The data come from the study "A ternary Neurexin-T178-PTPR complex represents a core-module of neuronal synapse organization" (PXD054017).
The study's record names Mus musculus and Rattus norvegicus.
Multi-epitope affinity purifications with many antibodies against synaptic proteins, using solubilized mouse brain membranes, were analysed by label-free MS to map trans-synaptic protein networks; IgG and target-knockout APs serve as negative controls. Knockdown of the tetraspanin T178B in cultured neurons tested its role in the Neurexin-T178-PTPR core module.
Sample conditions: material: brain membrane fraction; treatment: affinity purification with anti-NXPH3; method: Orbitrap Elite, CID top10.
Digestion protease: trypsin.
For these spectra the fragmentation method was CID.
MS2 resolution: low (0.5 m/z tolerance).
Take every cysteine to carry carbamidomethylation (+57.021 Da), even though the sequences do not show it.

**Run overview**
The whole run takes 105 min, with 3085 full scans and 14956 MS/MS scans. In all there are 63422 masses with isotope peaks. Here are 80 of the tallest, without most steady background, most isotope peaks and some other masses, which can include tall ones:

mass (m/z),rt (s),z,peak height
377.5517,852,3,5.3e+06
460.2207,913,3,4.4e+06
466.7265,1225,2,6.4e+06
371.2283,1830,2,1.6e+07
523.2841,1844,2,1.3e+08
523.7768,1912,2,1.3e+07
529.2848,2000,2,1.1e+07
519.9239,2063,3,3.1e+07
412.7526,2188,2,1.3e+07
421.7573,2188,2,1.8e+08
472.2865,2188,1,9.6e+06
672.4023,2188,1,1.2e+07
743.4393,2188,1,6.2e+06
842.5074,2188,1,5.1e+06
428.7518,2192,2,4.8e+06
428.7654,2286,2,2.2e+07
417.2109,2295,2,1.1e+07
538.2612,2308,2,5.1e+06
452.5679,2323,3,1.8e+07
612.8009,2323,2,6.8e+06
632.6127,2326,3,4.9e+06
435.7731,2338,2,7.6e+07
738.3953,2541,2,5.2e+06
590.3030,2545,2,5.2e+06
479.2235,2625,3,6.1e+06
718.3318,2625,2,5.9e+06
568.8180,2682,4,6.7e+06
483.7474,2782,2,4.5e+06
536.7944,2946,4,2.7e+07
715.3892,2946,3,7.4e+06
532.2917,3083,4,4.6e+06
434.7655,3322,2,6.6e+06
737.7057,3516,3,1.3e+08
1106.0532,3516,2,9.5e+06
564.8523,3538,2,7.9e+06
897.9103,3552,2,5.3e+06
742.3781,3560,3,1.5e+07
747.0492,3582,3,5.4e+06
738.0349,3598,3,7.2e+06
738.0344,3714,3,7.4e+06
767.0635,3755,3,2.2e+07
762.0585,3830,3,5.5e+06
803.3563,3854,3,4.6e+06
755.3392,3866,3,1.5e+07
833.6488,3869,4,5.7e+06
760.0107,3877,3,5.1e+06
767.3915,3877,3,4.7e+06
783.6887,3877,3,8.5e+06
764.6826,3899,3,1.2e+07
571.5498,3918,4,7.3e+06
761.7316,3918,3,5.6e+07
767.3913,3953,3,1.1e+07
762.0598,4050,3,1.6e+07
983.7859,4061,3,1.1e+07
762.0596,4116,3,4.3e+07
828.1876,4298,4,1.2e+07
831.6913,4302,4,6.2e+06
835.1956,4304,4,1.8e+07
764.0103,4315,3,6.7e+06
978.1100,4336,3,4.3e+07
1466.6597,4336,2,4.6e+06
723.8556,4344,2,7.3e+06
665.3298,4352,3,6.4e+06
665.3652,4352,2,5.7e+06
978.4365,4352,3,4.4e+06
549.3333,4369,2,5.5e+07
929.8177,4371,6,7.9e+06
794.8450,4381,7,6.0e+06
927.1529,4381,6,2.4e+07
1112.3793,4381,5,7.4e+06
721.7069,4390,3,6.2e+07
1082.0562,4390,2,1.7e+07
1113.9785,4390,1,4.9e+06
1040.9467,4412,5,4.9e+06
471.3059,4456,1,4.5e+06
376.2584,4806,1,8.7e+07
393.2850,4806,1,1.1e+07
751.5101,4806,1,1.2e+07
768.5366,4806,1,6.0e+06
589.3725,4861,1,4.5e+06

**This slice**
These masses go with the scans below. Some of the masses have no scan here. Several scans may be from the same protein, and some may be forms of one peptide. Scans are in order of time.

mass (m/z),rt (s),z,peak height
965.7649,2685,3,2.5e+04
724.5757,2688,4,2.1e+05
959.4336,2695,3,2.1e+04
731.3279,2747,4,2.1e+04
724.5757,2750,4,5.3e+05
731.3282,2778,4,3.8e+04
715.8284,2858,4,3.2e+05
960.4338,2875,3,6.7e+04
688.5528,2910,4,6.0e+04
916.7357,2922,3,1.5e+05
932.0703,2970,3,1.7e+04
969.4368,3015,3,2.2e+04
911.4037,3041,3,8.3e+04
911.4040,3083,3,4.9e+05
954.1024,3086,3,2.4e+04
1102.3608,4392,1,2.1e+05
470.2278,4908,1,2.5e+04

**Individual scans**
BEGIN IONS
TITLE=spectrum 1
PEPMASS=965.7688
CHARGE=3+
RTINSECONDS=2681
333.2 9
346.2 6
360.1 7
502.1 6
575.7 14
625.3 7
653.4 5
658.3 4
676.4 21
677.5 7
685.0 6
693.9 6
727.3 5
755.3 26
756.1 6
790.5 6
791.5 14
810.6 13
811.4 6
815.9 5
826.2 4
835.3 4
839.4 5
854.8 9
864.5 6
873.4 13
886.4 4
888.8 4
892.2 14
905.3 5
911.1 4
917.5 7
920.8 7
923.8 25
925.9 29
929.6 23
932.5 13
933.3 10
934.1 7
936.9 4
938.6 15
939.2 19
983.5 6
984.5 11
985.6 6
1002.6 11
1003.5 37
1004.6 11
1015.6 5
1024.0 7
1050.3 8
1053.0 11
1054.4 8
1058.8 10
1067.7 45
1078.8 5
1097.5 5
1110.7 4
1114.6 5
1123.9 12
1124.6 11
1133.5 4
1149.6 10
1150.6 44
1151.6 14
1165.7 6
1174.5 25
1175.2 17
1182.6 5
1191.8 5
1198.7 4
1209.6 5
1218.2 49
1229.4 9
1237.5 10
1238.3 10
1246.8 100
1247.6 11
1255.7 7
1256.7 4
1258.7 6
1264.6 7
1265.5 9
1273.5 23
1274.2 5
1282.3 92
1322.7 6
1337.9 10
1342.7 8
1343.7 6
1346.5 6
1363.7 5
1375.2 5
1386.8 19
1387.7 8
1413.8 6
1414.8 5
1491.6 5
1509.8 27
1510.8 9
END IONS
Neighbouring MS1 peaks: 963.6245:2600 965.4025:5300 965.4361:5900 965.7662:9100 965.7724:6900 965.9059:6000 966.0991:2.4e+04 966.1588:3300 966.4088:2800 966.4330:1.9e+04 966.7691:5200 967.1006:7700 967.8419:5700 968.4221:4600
Sequences that fit:
1) M(+15.99)GQAGSTISNSHAQPFDFPDDSQN(+0.98)AKK: 75%
2) M(+15.99)GQAGSTISNSHAQPFDFPDDSQ(+0.98)NAKK: 20%
These differ only in where the modification sits.
Identified fragments for the leading candidate:
y23^2 1246.8
y24^2 1282.3
y22^2 or b23^2 1218.2
y19^2 1067.7
y10 1150.6
y9 1003.5
y13 1509.8
y13^2 755.3
y16^2 923.8
y21^2 1174.5
y6 676.4
b14 1386.8
y7 791.5
y10+i 1151.6
b17^2 873.4
y14-H2O^2 810.6
y20^2 1123.9
b20^2 1053.0
y9+i 1004.6
y13+i 1510.8
b3 333.2
y11 1265.5
b14+i 1387.7
y6+i 677.5
y18^2 1024.0
b14^2 693.9
b13 1258.7
b16^2 815.9
b21^2 1110.7

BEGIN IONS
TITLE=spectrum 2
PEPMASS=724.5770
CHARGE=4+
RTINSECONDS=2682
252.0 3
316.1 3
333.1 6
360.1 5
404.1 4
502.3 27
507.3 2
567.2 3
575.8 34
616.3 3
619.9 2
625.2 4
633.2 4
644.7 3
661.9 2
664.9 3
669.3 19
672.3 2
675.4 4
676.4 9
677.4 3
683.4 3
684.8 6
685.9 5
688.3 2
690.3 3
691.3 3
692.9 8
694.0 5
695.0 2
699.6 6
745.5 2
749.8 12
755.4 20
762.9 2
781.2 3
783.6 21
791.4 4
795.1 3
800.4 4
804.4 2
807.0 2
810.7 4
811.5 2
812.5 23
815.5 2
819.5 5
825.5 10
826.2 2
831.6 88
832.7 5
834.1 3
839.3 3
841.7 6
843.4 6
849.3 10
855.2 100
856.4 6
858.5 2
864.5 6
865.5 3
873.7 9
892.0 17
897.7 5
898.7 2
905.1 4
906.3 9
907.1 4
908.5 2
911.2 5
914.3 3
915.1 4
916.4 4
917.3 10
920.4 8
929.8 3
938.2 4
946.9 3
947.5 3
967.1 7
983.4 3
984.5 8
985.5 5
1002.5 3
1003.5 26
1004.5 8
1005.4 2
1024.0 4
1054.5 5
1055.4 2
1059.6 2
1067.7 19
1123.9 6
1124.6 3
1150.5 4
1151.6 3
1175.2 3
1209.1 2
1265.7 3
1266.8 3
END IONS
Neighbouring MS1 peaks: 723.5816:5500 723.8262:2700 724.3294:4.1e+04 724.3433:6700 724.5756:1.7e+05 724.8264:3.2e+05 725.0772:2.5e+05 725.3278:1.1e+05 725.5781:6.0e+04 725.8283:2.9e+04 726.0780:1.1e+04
Sequences that fit:
1) M(+15.99)GQAGSTISNSHAQPFDFPDDSQN(+0.98)AKK: 65%
2) M(+15.99)GQAGSTISNSHAQPFDFPDDSQ(+0.98)NAKK: 25%
These differ only in where the modification sits.
Identified fragments for the leading candidate:
y15^2 or y24^3 855.2
y23^3 831.6
y10^2 575.8
y9^2 502.3
y9 1003.5
y22^3 812.5
y21^3 783.6
y13^2 755.4
y19^2 1067.7
y25-H2O^3 or y25-NH3^3 892.0
y20^3 749.8
b9 or y24-H2O^3 849.3
b17^2 873.7
y6 676.4
y8 906.3
y9+i 1004.5
b3 333.1
y14^2 819.5
b4 404.1
y7 791.4
y10 1150.5
y8+i 907.1
y18^2 1024.0
y6+i 677.4
y10+i 1151.6
b3-NH3 316.1

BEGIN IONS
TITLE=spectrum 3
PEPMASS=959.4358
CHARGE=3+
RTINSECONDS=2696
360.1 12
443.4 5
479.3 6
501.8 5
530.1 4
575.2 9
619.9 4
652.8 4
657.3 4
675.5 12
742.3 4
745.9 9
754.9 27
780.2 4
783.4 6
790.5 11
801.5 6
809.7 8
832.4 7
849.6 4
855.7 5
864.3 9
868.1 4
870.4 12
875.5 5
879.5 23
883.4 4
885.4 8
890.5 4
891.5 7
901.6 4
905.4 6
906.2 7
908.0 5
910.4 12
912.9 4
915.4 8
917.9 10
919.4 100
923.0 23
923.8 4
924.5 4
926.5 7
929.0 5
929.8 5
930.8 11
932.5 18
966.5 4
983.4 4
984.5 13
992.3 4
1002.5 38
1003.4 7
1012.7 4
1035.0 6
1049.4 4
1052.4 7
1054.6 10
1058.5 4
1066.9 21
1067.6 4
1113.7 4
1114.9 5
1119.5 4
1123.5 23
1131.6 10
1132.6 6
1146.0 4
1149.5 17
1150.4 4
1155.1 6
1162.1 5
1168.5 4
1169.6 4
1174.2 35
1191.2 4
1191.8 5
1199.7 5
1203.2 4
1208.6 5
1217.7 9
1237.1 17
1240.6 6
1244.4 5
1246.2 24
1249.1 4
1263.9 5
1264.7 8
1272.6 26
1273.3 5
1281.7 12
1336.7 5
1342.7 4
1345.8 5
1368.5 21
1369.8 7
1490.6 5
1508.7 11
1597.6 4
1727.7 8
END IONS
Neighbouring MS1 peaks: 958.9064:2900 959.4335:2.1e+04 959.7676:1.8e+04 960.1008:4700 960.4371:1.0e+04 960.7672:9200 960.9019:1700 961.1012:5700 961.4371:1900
Sequences that fit: not identified

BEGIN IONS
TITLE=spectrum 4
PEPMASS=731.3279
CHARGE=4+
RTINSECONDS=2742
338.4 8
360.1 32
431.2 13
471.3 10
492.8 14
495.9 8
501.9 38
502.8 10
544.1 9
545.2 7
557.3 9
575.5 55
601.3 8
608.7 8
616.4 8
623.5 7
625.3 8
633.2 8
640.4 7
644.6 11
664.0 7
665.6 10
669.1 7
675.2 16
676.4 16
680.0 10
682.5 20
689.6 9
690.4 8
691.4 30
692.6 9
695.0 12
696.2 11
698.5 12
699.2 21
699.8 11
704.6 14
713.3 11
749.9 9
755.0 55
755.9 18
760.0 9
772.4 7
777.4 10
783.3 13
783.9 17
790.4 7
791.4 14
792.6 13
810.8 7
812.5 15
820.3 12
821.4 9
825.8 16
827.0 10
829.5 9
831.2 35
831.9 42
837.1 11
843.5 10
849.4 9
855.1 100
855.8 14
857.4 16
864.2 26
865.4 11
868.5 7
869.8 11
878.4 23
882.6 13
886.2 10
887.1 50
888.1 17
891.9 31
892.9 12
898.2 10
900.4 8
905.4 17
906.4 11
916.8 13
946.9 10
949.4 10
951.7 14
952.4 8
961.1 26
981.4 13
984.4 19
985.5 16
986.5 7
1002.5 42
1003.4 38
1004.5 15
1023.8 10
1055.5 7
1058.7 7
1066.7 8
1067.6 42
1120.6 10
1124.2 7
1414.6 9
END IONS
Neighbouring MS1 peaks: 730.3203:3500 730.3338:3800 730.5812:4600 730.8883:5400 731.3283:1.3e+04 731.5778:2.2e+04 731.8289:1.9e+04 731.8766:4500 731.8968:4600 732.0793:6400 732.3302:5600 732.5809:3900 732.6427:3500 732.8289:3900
Sequences that fit:
1) M(+15.99)GQAGSTISNS(+27.99)HAQPFDFPDDSQNAKK: 30%
2) (+27.99)-M(+15.99)GQAGSTISNSHAQPFDFPDDSQNAKK: 10%
3) M(+15.99)GQAGS(+27.99)TISNSHAQPFDFPDDSQNAKK: 10%
4) M(+15.99)GQAGSTIS(+27.99)NSHAQPFDFPDDSQNAKK: 5%
These differ only in where the modification sits.
Identified fragments for the leading candidate:
y10^2 575.5
y13^2 755.0
b17^2 887.1
y9 1002.5
y9^2 501.9
b9-H2O 831.2
b18^2 961.1
y8 905.4
y6 675.2
y8+i 906.4
b14 1414.6
b9 849.4
y6^2 338.4
y7 790.4
y7-H2O 772.4

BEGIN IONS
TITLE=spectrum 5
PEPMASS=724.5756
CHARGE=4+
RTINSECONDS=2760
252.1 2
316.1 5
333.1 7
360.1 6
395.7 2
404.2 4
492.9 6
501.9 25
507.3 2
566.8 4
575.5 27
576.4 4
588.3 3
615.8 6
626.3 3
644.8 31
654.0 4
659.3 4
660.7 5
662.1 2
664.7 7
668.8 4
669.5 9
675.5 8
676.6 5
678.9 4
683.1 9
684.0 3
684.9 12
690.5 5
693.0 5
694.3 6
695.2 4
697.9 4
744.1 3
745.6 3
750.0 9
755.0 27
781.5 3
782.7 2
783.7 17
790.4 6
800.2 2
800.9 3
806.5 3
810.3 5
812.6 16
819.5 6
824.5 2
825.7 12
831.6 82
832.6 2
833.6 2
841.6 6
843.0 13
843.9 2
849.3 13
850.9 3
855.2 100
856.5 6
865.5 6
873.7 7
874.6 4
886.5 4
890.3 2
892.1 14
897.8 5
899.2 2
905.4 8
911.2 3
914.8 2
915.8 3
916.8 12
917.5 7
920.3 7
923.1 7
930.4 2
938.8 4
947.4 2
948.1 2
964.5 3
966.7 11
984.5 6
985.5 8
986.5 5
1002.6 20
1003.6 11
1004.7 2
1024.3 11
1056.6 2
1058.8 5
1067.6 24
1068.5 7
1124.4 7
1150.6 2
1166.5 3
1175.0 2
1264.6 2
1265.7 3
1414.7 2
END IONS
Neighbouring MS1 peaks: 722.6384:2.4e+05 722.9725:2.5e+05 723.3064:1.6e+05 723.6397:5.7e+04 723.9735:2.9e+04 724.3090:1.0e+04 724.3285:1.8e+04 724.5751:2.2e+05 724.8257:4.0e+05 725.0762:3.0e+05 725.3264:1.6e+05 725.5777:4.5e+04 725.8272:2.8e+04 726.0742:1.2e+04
Sequences that fit:
1) M(+15.99)GQAGSTISN(+0.98)SHAQPFDFPDDSQNAKK: 55%
2) M(+15.99)GQAGSTISNSHAQ(+0.98)PFDFPDDSQNAKK: 40%
These differ only in where the modification sits.
Identified fragments for the leading candidate:
y23^3 831.6
y17^3 644.8
y10^2 575.5
y13^2 755.0
y9^2 501.9
y19^2 1067.6
y9 1002.6
y21^3 783.7
y22^3 812.6
b9 849.3
y26^3 916.8
y18^2 1024.3
y17^2 966.7
y9+i 1003.6
y18^3 683.1
y20^3 750.0
y8 905.4
y9-NH3 985.5
y6 675.5
b3 333.1
y16^2 923.1
y7 790.4
y9-H2O 984.5
y9-NH3+i 986.5
y6+i 676.6
b4 404.2
b10 964.5
y5 588.3
y11 1264.6

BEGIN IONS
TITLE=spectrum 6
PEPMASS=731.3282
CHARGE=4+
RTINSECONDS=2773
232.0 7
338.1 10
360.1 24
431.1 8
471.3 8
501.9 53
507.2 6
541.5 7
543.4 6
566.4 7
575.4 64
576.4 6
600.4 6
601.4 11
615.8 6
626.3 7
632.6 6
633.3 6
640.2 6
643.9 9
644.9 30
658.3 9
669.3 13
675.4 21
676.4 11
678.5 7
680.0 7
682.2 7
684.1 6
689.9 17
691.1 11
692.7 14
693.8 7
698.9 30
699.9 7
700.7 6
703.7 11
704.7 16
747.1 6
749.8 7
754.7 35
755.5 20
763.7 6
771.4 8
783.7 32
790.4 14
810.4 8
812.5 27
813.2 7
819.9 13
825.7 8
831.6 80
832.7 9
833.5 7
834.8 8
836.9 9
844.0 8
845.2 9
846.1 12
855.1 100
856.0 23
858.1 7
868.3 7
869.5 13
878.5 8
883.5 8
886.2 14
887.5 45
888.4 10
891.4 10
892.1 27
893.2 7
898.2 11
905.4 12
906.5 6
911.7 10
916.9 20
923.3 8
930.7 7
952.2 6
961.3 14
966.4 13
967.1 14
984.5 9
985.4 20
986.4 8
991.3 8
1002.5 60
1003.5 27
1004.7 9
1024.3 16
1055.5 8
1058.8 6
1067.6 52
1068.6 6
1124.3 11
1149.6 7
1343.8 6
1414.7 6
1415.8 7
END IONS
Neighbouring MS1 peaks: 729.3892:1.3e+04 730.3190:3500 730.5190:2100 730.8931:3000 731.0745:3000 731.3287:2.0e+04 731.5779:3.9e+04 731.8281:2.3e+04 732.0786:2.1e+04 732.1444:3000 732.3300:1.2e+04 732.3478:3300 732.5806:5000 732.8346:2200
Sequences that fit:
1) (+27.99)-M(+15.99)GQAGSTISNSHAQPFDFPDDSQNAKK: 35%
2) M(+15.99)GQAGS(+27.99)TISNSHAQPFDFPDDSQNAKK: 20%
3) M(+15.99)GQAGSTIS(+27.99)NSHAQPFDFPDDSQNAKK: 10%
4) M(+15.99)GQAGST(+27.99)ISNSHAQPFDFPDDSQNAKK: 5%
These differ only in where the modification sits.
Identified fragments for the leading candidate:
y10^2 575.4
y9 1002.5
y9^2 501.9
b17^2 887.5
y13^2 754.7
b14-H2O^2 698.9
y17^3 644.9
y9+i 1003.5
y6 675.4
y9-NH3 985.4
b18^2 961.3
y7 or b8 790.4
y17^2 966.4
y8 905.4
y6+i 676.4
y9-H2O 984.5
b13^2 643.9
y6-NH3 658.3
y9-NH3+i 986.4
b10 991.3
y16^2 923.3
y10 1149.6
y8+i 906.5
b14 1414.7

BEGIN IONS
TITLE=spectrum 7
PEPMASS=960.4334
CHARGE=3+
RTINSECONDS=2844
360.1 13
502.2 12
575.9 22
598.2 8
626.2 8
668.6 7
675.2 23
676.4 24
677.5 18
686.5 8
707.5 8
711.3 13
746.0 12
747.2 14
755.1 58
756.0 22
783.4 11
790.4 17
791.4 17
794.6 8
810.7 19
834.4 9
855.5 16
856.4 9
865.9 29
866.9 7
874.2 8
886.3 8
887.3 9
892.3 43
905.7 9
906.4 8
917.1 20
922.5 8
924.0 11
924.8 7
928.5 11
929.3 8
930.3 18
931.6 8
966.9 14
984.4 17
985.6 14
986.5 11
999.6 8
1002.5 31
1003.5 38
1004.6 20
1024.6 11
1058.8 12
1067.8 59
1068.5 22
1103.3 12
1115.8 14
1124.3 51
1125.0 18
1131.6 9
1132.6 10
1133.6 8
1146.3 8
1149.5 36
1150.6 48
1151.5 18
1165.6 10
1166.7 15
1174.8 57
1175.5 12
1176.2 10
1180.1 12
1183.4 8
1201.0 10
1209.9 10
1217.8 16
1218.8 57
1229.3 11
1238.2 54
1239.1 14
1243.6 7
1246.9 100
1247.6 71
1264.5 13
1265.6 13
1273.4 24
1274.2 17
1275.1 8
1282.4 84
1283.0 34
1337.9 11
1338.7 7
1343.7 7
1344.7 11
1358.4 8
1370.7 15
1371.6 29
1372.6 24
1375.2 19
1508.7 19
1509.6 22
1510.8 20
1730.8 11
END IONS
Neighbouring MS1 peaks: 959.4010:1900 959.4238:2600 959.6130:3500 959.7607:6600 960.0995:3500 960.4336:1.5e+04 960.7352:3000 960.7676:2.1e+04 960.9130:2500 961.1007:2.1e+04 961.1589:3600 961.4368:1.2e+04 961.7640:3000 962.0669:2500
Sequences that fit:
1) MGQAGSTISNSHAQPFDFPDDSQN(+0.98)AKK: 45%
2) MGQAGSTISN(+0.98)SHAQPFDFPDDSQNAKK: 30%
3) MGQAGSTISNSHAQPFDFPDDSQ(+0.98)NAKK: 10%
4) MGQAGSTISNSHAQ(+0.98)PFDFPDDSQNAKK: 10%
These differ only in where the modification sits.
Identified fragments for the leading candidate:
y23^2 1246.9
y24^2 1282.4
y11-H2O 1247.6
y19^2 1067.8
y13^2 755.1
y21^2 1174.8
y20^2 1124.3
y10 1150.6
y9 1003.5
y6 676.4
y10^2 575.9
y13 1509.6
y9+i 1004.6
y13+i 1510.8
y26^3 917.1
y10+i 1151.5
y7 791.4
b14 1370.7
y17^2 966.9
a4 360.1
y10-H2O 1132.6
b23^2 1209.9
y10-H2O+i 1133.6
y8 906.4
b22^2 1146.3

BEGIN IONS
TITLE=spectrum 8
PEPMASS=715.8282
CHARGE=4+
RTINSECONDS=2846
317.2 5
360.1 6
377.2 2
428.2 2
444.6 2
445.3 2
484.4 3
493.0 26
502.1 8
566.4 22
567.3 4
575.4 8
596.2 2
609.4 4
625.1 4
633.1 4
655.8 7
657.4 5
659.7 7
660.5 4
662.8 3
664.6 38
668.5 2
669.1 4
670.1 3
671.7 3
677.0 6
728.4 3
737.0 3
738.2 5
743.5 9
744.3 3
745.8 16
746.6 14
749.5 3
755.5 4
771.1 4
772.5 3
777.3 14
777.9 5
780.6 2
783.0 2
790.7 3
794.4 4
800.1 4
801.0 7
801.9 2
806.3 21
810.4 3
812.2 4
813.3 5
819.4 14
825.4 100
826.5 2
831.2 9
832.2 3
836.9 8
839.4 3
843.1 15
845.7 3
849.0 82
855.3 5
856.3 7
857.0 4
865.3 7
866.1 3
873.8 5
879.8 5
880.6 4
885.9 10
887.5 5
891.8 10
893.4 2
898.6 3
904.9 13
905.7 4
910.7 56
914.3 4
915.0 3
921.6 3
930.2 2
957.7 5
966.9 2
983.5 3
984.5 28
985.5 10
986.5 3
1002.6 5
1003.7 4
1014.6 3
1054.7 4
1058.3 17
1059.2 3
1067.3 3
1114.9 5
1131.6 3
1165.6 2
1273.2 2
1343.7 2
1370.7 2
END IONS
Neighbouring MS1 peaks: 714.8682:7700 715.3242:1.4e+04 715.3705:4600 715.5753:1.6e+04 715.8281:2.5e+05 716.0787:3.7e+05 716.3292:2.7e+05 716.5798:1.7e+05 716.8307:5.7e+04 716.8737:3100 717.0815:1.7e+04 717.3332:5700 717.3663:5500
Sequences that fit: not identified

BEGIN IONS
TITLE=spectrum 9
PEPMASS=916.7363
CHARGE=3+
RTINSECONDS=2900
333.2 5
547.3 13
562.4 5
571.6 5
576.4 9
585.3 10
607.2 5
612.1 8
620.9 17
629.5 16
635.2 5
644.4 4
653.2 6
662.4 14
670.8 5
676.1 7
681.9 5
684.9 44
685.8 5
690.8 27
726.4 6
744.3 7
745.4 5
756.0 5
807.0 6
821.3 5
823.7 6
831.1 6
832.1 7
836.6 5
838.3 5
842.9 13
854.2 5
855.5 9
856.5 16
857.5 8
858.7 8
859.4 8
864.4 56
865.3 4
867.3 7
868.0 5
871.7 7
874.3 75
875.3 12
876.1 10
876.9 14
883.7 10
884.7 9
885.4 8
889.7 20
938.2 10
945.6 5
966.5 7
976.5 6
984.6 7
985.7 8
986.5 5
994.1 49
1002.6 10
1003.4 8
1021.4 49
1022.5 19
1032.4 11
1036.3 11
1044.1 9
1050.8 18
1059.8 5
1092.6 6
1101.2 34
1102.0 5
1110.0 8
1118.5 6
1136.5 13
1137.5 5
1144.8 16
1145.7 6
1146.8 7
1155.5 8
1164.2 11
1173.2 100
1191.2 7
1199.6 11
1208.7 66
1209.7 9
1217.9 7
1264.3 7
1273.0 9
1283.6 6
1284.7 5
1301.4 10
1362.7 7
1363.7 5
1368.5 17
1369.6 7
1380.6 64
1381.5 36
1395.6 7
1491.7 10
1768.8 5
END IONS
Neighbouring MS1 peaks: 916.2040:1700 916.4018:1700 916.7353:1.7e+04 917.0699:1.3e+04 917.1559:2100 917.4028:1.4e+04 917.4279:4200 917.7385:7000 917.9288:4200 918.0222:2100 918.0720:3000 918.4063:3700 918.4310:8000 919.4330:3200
Sequences that fit:
1) M(+15.99)GQAGSTISNS(-18.01)HAQPFDFPDDSQNAK: 35%
2) M(+15.99)GQAGSTIS(-18.01)NSHAQPFDFPDDSQNAK: 30%
3) M(+15.99)GQAGS(-18.01)TISNSHAQPFDFPDDSQNAK: 15%
4) M(+15.99)GQAGST(-18.01)ISNSHAQPFDFPDDSQNAK: 5%
These differ only in where the modification sits.
Identified fragments for the leading candidate:
y22^2 1173.2
y8 874.3
y23^2 1208.7
y12 1380.6
b17^2 864.4
y9 1021.4
y18^2 994.1
b14^2 684.9
y12+i 1381.5
y20^2 1101.2
y12^2 690.8
y9+i 1022.5
y19^2 1050.8
b13^2 620.9
b14 1368.5
y21^2 or b22^2 1144.8
y6 662.4
y5 547.3
y10 1136.5
y8+i 875.3
y23-H2O^2 1199.6
y22-H2O^2 1164.2
b11 1032.4
b12^2 585.3
y13-NH3 1491.7
b18^2 938.2
y25^2 or b25^2 1301.4
b17-H2O^2 855.5
y24^2 1273.0
b20^2 1044.1
y15^2 859.4
b14+i 1369.6
b8-H2O 744.3
y12-H2O 1362.7
y10-H2O 1118.5
b16^2 807.0
y11 1283.6
b3 333.2
y12-H2O+i 1363.7
y10+i 1137.5
y11+i 1284.7
y16-NH3 1768.8

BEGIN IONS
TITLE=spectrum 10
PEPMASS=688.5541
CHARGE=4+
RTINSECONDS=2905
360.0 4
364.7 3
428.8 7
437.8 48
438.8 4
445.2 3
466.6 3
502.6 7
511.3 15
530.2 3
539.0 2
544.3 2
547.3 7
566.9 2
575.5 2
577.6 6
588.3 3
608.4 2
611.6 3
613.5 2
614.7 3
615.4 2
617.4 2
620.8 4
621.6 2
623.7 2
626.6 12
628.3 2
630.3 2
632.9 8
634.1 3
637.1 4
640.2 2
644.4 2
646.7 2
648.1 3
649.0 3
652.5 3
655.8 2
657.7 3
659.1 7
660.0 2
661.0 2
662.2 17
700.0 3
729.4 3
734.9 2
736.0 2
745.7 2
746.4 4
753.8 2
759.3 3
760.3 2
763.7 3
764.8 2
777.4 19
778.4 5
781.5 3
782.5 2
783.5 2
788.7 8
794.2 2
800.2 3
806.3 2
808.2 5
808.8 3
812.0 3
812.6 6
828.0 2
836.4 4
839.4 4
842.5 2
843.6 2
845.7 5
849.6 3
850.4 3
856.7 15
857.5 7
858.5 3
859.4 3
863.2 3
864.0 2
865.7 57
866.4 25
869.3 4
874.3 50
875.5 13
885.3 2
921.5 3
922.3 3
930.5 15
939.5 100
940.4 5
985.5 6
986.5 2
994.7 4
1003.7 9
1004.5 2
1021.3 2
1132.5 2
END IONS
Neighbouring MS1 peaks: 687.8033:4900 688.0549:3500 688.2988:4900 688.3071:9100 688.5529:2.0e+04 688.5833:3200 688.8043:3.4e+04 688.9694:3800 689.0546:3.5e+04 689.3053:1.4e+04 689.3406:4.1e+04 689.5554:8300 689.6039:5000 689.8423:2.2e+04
Sequences that fit:
1) MGQAGSTISNSHAQ(+0.98)PFDFPDDSQNAK: 70%
2) MGQAGSTISN(+0.98)SHAQPFDFPDDSQNAK: 25%
These differ only in where the modification sits.
Identified fragments for the leading candidate:
b18^2 939.5
b17^2 865.7
y8 874.3
y8^2 437.8
y7 777.4
y6 662.2
y9^2 511.3
b18-H2O^2 930.5
y8+i 875.5
y18^2 1003.7
y5 547.3
y7+i 778.4
b8 746.4
b5 445.2
y7-H2O 759.3
y9 1021.3

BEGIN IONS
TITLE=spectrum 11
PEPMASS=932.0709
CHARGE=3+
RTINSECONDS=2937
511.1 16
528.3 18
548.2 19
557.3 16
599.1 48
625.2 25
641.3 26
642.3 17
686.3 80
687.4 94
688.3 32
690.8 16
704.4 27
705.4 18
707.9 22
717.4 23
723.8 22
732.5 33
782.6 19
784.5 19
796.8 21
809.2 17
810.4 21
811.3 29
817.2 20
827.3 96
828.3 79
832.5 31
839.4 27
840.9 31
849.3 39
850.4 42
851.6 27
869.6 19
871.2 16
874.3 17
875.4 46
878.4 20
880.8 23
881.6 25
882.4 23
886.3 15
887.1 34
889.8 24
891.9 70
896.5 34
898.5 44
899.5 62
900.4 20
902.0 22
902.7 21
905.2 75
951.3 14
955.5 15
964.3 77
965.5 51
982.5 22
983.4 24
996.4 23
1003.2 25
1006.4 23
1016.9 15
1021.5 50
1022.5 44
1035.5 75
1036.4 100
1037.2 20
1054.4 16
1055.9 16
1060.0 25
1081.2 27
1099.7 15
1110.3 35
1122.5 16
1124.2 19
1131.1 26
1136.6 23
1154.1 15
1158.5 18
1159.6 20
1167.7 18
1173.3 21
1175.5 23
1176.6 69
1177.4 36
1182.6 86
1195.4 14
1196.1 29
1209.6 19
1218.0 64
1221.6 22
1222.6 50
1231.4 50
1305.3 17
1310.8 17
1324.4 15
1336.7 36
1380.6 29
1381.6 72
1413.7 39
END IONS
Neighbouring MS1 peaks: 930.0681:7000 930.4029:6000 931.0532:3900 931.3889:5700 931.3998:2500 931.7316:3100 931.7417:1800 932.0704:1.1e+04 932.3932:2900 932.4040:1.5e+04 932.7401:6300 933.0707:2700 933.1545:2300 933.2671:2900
Sequences that fit: not identified

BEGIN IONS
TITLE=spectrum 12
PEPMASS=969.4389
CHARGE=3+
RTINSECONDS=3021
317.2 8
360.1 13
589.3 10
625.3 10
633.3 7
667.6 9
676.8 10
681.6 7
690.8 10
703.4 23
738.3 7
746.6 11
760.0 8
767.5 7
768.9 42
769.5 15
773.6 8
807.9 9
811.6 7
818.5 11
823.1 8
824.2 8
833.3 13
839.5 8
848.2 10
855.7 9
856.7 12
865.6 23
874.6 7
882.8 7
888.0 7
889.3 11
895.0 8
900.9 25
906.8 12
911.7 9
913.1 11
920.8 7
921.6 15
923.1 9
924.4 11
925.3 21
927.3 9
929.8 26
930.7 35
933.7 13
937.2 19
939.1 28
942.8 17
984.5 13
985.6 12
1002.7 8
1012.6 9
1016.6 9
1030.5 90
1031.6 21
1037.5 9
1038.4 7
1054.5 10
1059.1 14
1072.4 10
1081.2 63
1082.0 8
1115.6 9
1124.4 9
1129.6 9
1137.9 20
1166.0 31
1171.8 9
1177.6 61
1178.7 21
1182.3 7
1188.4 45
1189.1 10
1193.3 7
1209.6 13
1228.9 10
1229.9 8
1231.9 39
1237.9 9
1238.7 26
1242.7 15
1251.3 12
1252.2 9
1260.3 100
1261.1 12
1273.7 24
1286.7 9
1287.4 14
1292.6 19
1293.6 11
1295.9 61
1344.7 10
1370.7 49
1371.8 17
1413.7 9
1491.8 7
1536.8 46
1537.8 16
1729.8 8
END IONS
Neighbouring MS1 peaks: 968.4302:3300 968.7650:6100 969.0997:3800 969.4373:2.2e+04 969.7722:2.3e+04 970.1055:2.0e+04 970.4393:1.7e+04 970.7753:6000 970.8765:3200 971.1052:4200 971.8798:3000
Sequences that fit:
1) MGQAGSTISNSHAQPFDFPDDS(+27.99)QNAKK: 50%
2) MGQAGSTISNSHAQPFDFPDDSQNAK(+27.99)K: 40%
These differ only in where the modification sits.
Identified fragments for the leading candidate:
y23^2 1260.3
y9 1030.5
y19^2 1081.2
y24^2 1295.9
y10 1177.6
b14 1370.7
y13 1536.8
y21^2 1188.4
y13^2 768.9
y22^2 1231.9
b18^2 939.1
b17^2 865.6
y6 703.4
y9+i 1031.6
y10+i 1178.7
y20^2 1137.9
y16^2 937.2
y11 1292.6
b14+i 1371.8
y13+i 1537.8
b13 1242.7
y23-H2O^2 1251.3
y11+i 1293.6
y7 818.5
y10^2 589.3
y16^3 625.3
b14-H2O^2 676.8
y18^2 1037.5
y9-H2O 1012.6
b16^2 807.9
y24-H2O^2 1286.7
b17 1729.8
y13-H2O^2 760.0
b3 317.2
b7 633.3

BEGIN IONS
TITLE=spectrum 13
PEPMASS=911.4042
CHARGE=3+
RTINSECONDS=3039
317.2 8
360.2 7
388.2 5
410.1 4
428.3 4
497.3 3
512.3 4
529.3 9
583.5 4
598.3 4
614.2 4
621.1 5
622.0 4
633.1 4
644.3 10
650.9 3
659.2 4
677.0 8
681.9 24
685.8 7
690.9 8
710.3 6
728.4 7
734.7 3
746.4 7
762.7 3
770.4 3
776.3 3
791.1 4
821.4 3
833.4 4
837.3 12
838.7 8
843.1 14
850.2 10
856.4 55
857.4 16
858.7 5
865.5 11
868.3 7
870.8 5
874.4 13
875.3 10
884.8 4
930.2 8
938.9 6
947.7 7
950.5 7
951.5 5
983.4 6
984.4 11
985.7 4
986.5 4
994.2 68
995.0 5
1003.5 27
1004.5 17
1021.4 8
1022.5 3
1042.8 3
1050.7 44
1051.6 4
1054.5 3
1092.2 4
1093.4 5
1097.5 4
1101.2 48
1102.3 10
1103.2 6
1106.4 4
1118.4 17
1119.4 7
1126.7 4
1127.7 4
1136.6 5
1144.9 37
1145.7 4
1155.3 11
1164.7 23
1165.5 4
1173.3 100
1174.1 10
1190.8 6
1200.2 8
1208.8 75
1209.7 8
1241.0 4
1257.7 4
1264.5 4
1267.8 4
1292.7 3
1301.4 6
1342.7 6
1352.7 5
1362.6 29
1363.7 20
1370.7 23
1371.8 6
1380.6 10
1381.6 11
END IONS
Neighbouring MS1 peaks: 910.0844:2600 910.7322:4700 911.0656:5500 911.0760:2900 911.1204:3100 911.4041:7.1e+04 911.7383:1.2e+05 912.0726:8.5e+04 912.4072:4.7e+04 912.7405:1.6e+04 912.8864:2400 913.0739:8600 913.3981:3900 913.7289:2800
Sequences that fit: unknown

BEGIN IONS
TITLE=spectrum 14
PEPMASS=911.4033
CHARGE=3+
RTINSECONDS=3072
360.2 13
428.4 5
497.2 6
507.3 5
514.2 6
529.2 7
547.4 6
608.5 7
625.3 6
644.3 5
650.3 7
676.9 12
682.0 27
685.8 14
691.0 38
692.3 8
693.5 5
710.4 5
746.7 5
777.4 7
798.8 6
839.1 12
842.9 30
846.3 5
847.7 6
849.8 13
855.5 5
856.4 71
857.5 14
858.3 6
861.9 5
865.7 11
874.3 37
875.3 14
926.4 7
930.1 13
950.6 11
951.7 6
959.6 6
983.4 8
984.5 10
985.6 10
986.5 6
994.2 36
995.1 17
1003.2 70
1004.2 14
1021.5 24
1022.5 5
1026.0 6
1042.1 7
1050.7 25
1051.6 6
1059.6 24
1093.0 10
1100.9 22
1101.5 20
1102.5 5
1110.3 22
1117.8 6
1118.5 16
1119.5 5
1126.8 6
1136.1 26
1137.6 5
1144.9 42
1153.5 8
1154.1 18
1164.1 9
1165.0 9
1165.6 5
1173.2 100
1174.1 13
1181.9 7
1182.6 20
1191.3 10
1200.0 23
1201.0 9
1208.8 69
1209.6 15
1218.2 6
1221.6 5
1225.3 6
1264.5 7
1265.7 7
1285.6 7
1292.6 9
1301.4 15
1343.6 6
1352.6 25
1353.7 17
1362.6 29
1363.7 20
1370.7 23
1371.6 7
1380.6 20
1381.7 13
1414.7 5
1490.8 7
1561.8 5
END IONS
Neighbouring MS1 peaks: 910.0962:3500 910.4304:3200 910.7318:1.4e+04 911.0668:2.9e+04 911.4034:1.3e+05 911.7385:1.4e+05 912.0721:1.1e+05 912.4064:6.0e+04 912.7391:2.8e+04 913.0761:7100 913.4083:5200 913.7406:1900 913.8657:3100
Sequences that fit: no confident match

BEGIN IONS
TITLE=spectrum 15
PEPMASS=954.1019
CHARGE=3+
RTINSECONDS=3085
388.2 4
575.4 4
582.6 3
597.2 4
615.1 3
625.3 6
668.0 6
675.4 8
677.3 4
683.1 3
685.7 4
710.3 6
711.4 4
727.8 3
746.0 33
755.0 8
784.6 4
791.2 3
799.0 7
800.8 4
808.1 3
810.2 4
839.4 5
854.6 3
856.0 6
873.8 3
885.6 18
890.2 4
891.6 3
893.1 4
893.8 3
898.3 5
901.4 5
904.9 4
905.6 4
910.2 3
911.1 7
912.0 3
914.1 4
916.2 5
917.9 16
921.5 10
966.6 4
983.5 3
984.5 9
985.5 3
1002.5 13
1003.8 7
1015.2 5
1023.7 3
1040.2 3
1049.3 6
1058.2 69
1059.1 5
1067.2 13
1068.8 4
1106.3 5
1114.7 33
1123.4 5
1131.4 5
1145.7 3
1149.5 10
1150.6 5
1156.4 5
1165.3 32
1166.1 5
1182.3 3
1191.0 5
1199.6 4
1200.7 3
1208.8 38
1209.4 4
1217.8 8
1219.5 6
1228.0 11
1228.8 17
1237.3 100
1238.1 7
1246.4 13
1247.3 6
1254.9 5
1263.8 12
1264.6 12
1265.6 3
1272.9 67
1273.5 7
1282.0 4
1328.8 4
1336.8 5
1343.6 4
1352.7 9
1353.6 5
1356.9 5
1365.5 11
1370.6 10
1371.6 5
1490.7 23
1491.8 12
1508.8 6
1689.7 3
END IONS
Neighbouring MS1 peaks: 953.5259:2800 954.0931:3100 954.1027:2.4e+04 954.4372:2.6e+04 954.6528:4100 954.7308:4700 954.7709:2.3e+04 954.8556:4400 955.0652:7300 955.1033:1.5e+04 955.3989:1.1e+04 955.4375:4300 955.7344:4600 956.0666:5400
Sequences that fit: not identified

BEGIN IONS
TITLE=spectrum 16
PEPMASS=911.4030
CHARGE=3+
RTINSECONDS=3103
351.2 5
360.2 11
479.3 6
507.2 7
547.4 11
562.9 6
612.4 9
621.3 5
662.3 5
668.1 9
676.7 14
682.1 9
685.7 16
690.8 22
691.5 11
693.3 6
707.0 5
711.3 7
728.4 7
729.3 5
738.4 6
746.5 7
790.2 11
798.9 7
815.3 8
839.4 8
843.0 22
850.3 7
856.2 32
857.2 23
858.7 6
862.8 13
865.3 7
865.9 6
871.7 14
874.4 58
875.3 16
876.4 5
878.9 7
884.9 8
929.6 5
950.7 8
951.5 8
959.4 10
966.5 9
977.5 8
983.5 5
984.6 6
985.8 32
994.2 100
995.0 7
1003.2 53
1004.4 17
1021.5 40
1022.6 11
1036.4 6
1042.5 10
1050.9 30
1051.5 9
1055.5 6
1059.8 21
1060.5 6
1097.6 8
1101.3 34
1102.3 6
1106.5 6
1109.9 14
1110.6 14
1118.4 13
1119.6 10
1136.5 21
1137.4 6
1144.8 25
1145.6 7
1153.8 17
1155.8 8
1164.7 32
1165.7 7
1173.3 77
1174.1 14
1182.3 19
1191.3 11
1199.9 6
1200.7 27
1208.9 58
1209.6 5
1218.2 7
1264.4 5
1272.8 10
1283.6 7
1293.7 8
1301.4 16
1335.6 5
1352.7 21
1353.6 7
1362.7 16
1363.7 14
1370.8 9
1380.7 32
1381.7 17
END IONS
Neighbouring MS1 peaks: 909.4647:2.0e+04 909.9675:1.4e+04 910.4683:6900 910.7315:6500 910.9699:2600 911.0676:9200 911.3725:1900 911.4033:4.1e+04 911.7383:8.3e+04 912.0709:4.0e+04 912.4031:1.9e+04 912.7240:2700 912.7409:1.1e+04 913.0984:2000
Sequences that fit: no peptide assigned

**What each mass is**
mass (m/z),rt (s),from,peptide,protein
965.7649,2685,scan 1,M(+15.99)GQAGSTISNSHAQPFDFPDDSQN(+0.98)AKK (site uncertain),Gja1
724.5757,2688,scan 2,M(+15.99)GQAGSTISNSHAQPFDFPDDSQN(+0.98)AKK (site uncertain),Gja1
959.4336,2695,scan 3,unknown,-
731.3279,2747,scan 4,M(+15.99)GQAGSTISNS(+27.99)HAQPFDFPDDSQNAKK (only a guess),"Gja1, if the peptide is right"
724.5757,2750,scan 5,M(+15.99)GQAGSTISN(+0.98)SHAQPFDFPDDSQNAKK (site uncertain),Gja1
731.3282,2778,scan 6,(+27.99)-M(+15.99)GQAGSTISNSHAQPFDFPDDSQNAKK (only a guess),"Gja1, if the peptide is right"
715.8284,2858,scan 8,unknown,-
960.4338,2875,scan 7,MGQAGSTISNSHAQPFDFPDDSQN(+0.98)AKK (site uncertain),Gja1
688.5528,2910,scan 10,MGQAGSTISNSHAQ(+0.98)PFDFPDDSQNAK (site uncertain),Gja1
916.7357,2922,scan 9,M(+15.99)GQAGSTISNS(-18.01)HAQPFDFPDDSQNAK (site uncertain),Gja1
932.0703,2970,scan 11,unknown,-
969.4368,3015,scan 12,MGQAGSTISNSHAQPFDFPDDS(+27.99)QNAKK (site uncertain),Gja1
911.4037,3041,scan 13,unknown,-
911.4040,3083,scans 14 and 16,unknown,-
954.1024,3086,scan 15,unknown,-
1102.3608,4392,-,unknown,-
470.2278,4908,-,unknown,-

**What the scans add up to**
- Scans 1, 2, 5, 7, 9, 10 and 12: 2 peptides of Gap junction alpha-1 protein (Gja1, P23242). These scans cover residues 320-346 of its 382 residues. Scans 4 and 6 may belong here too.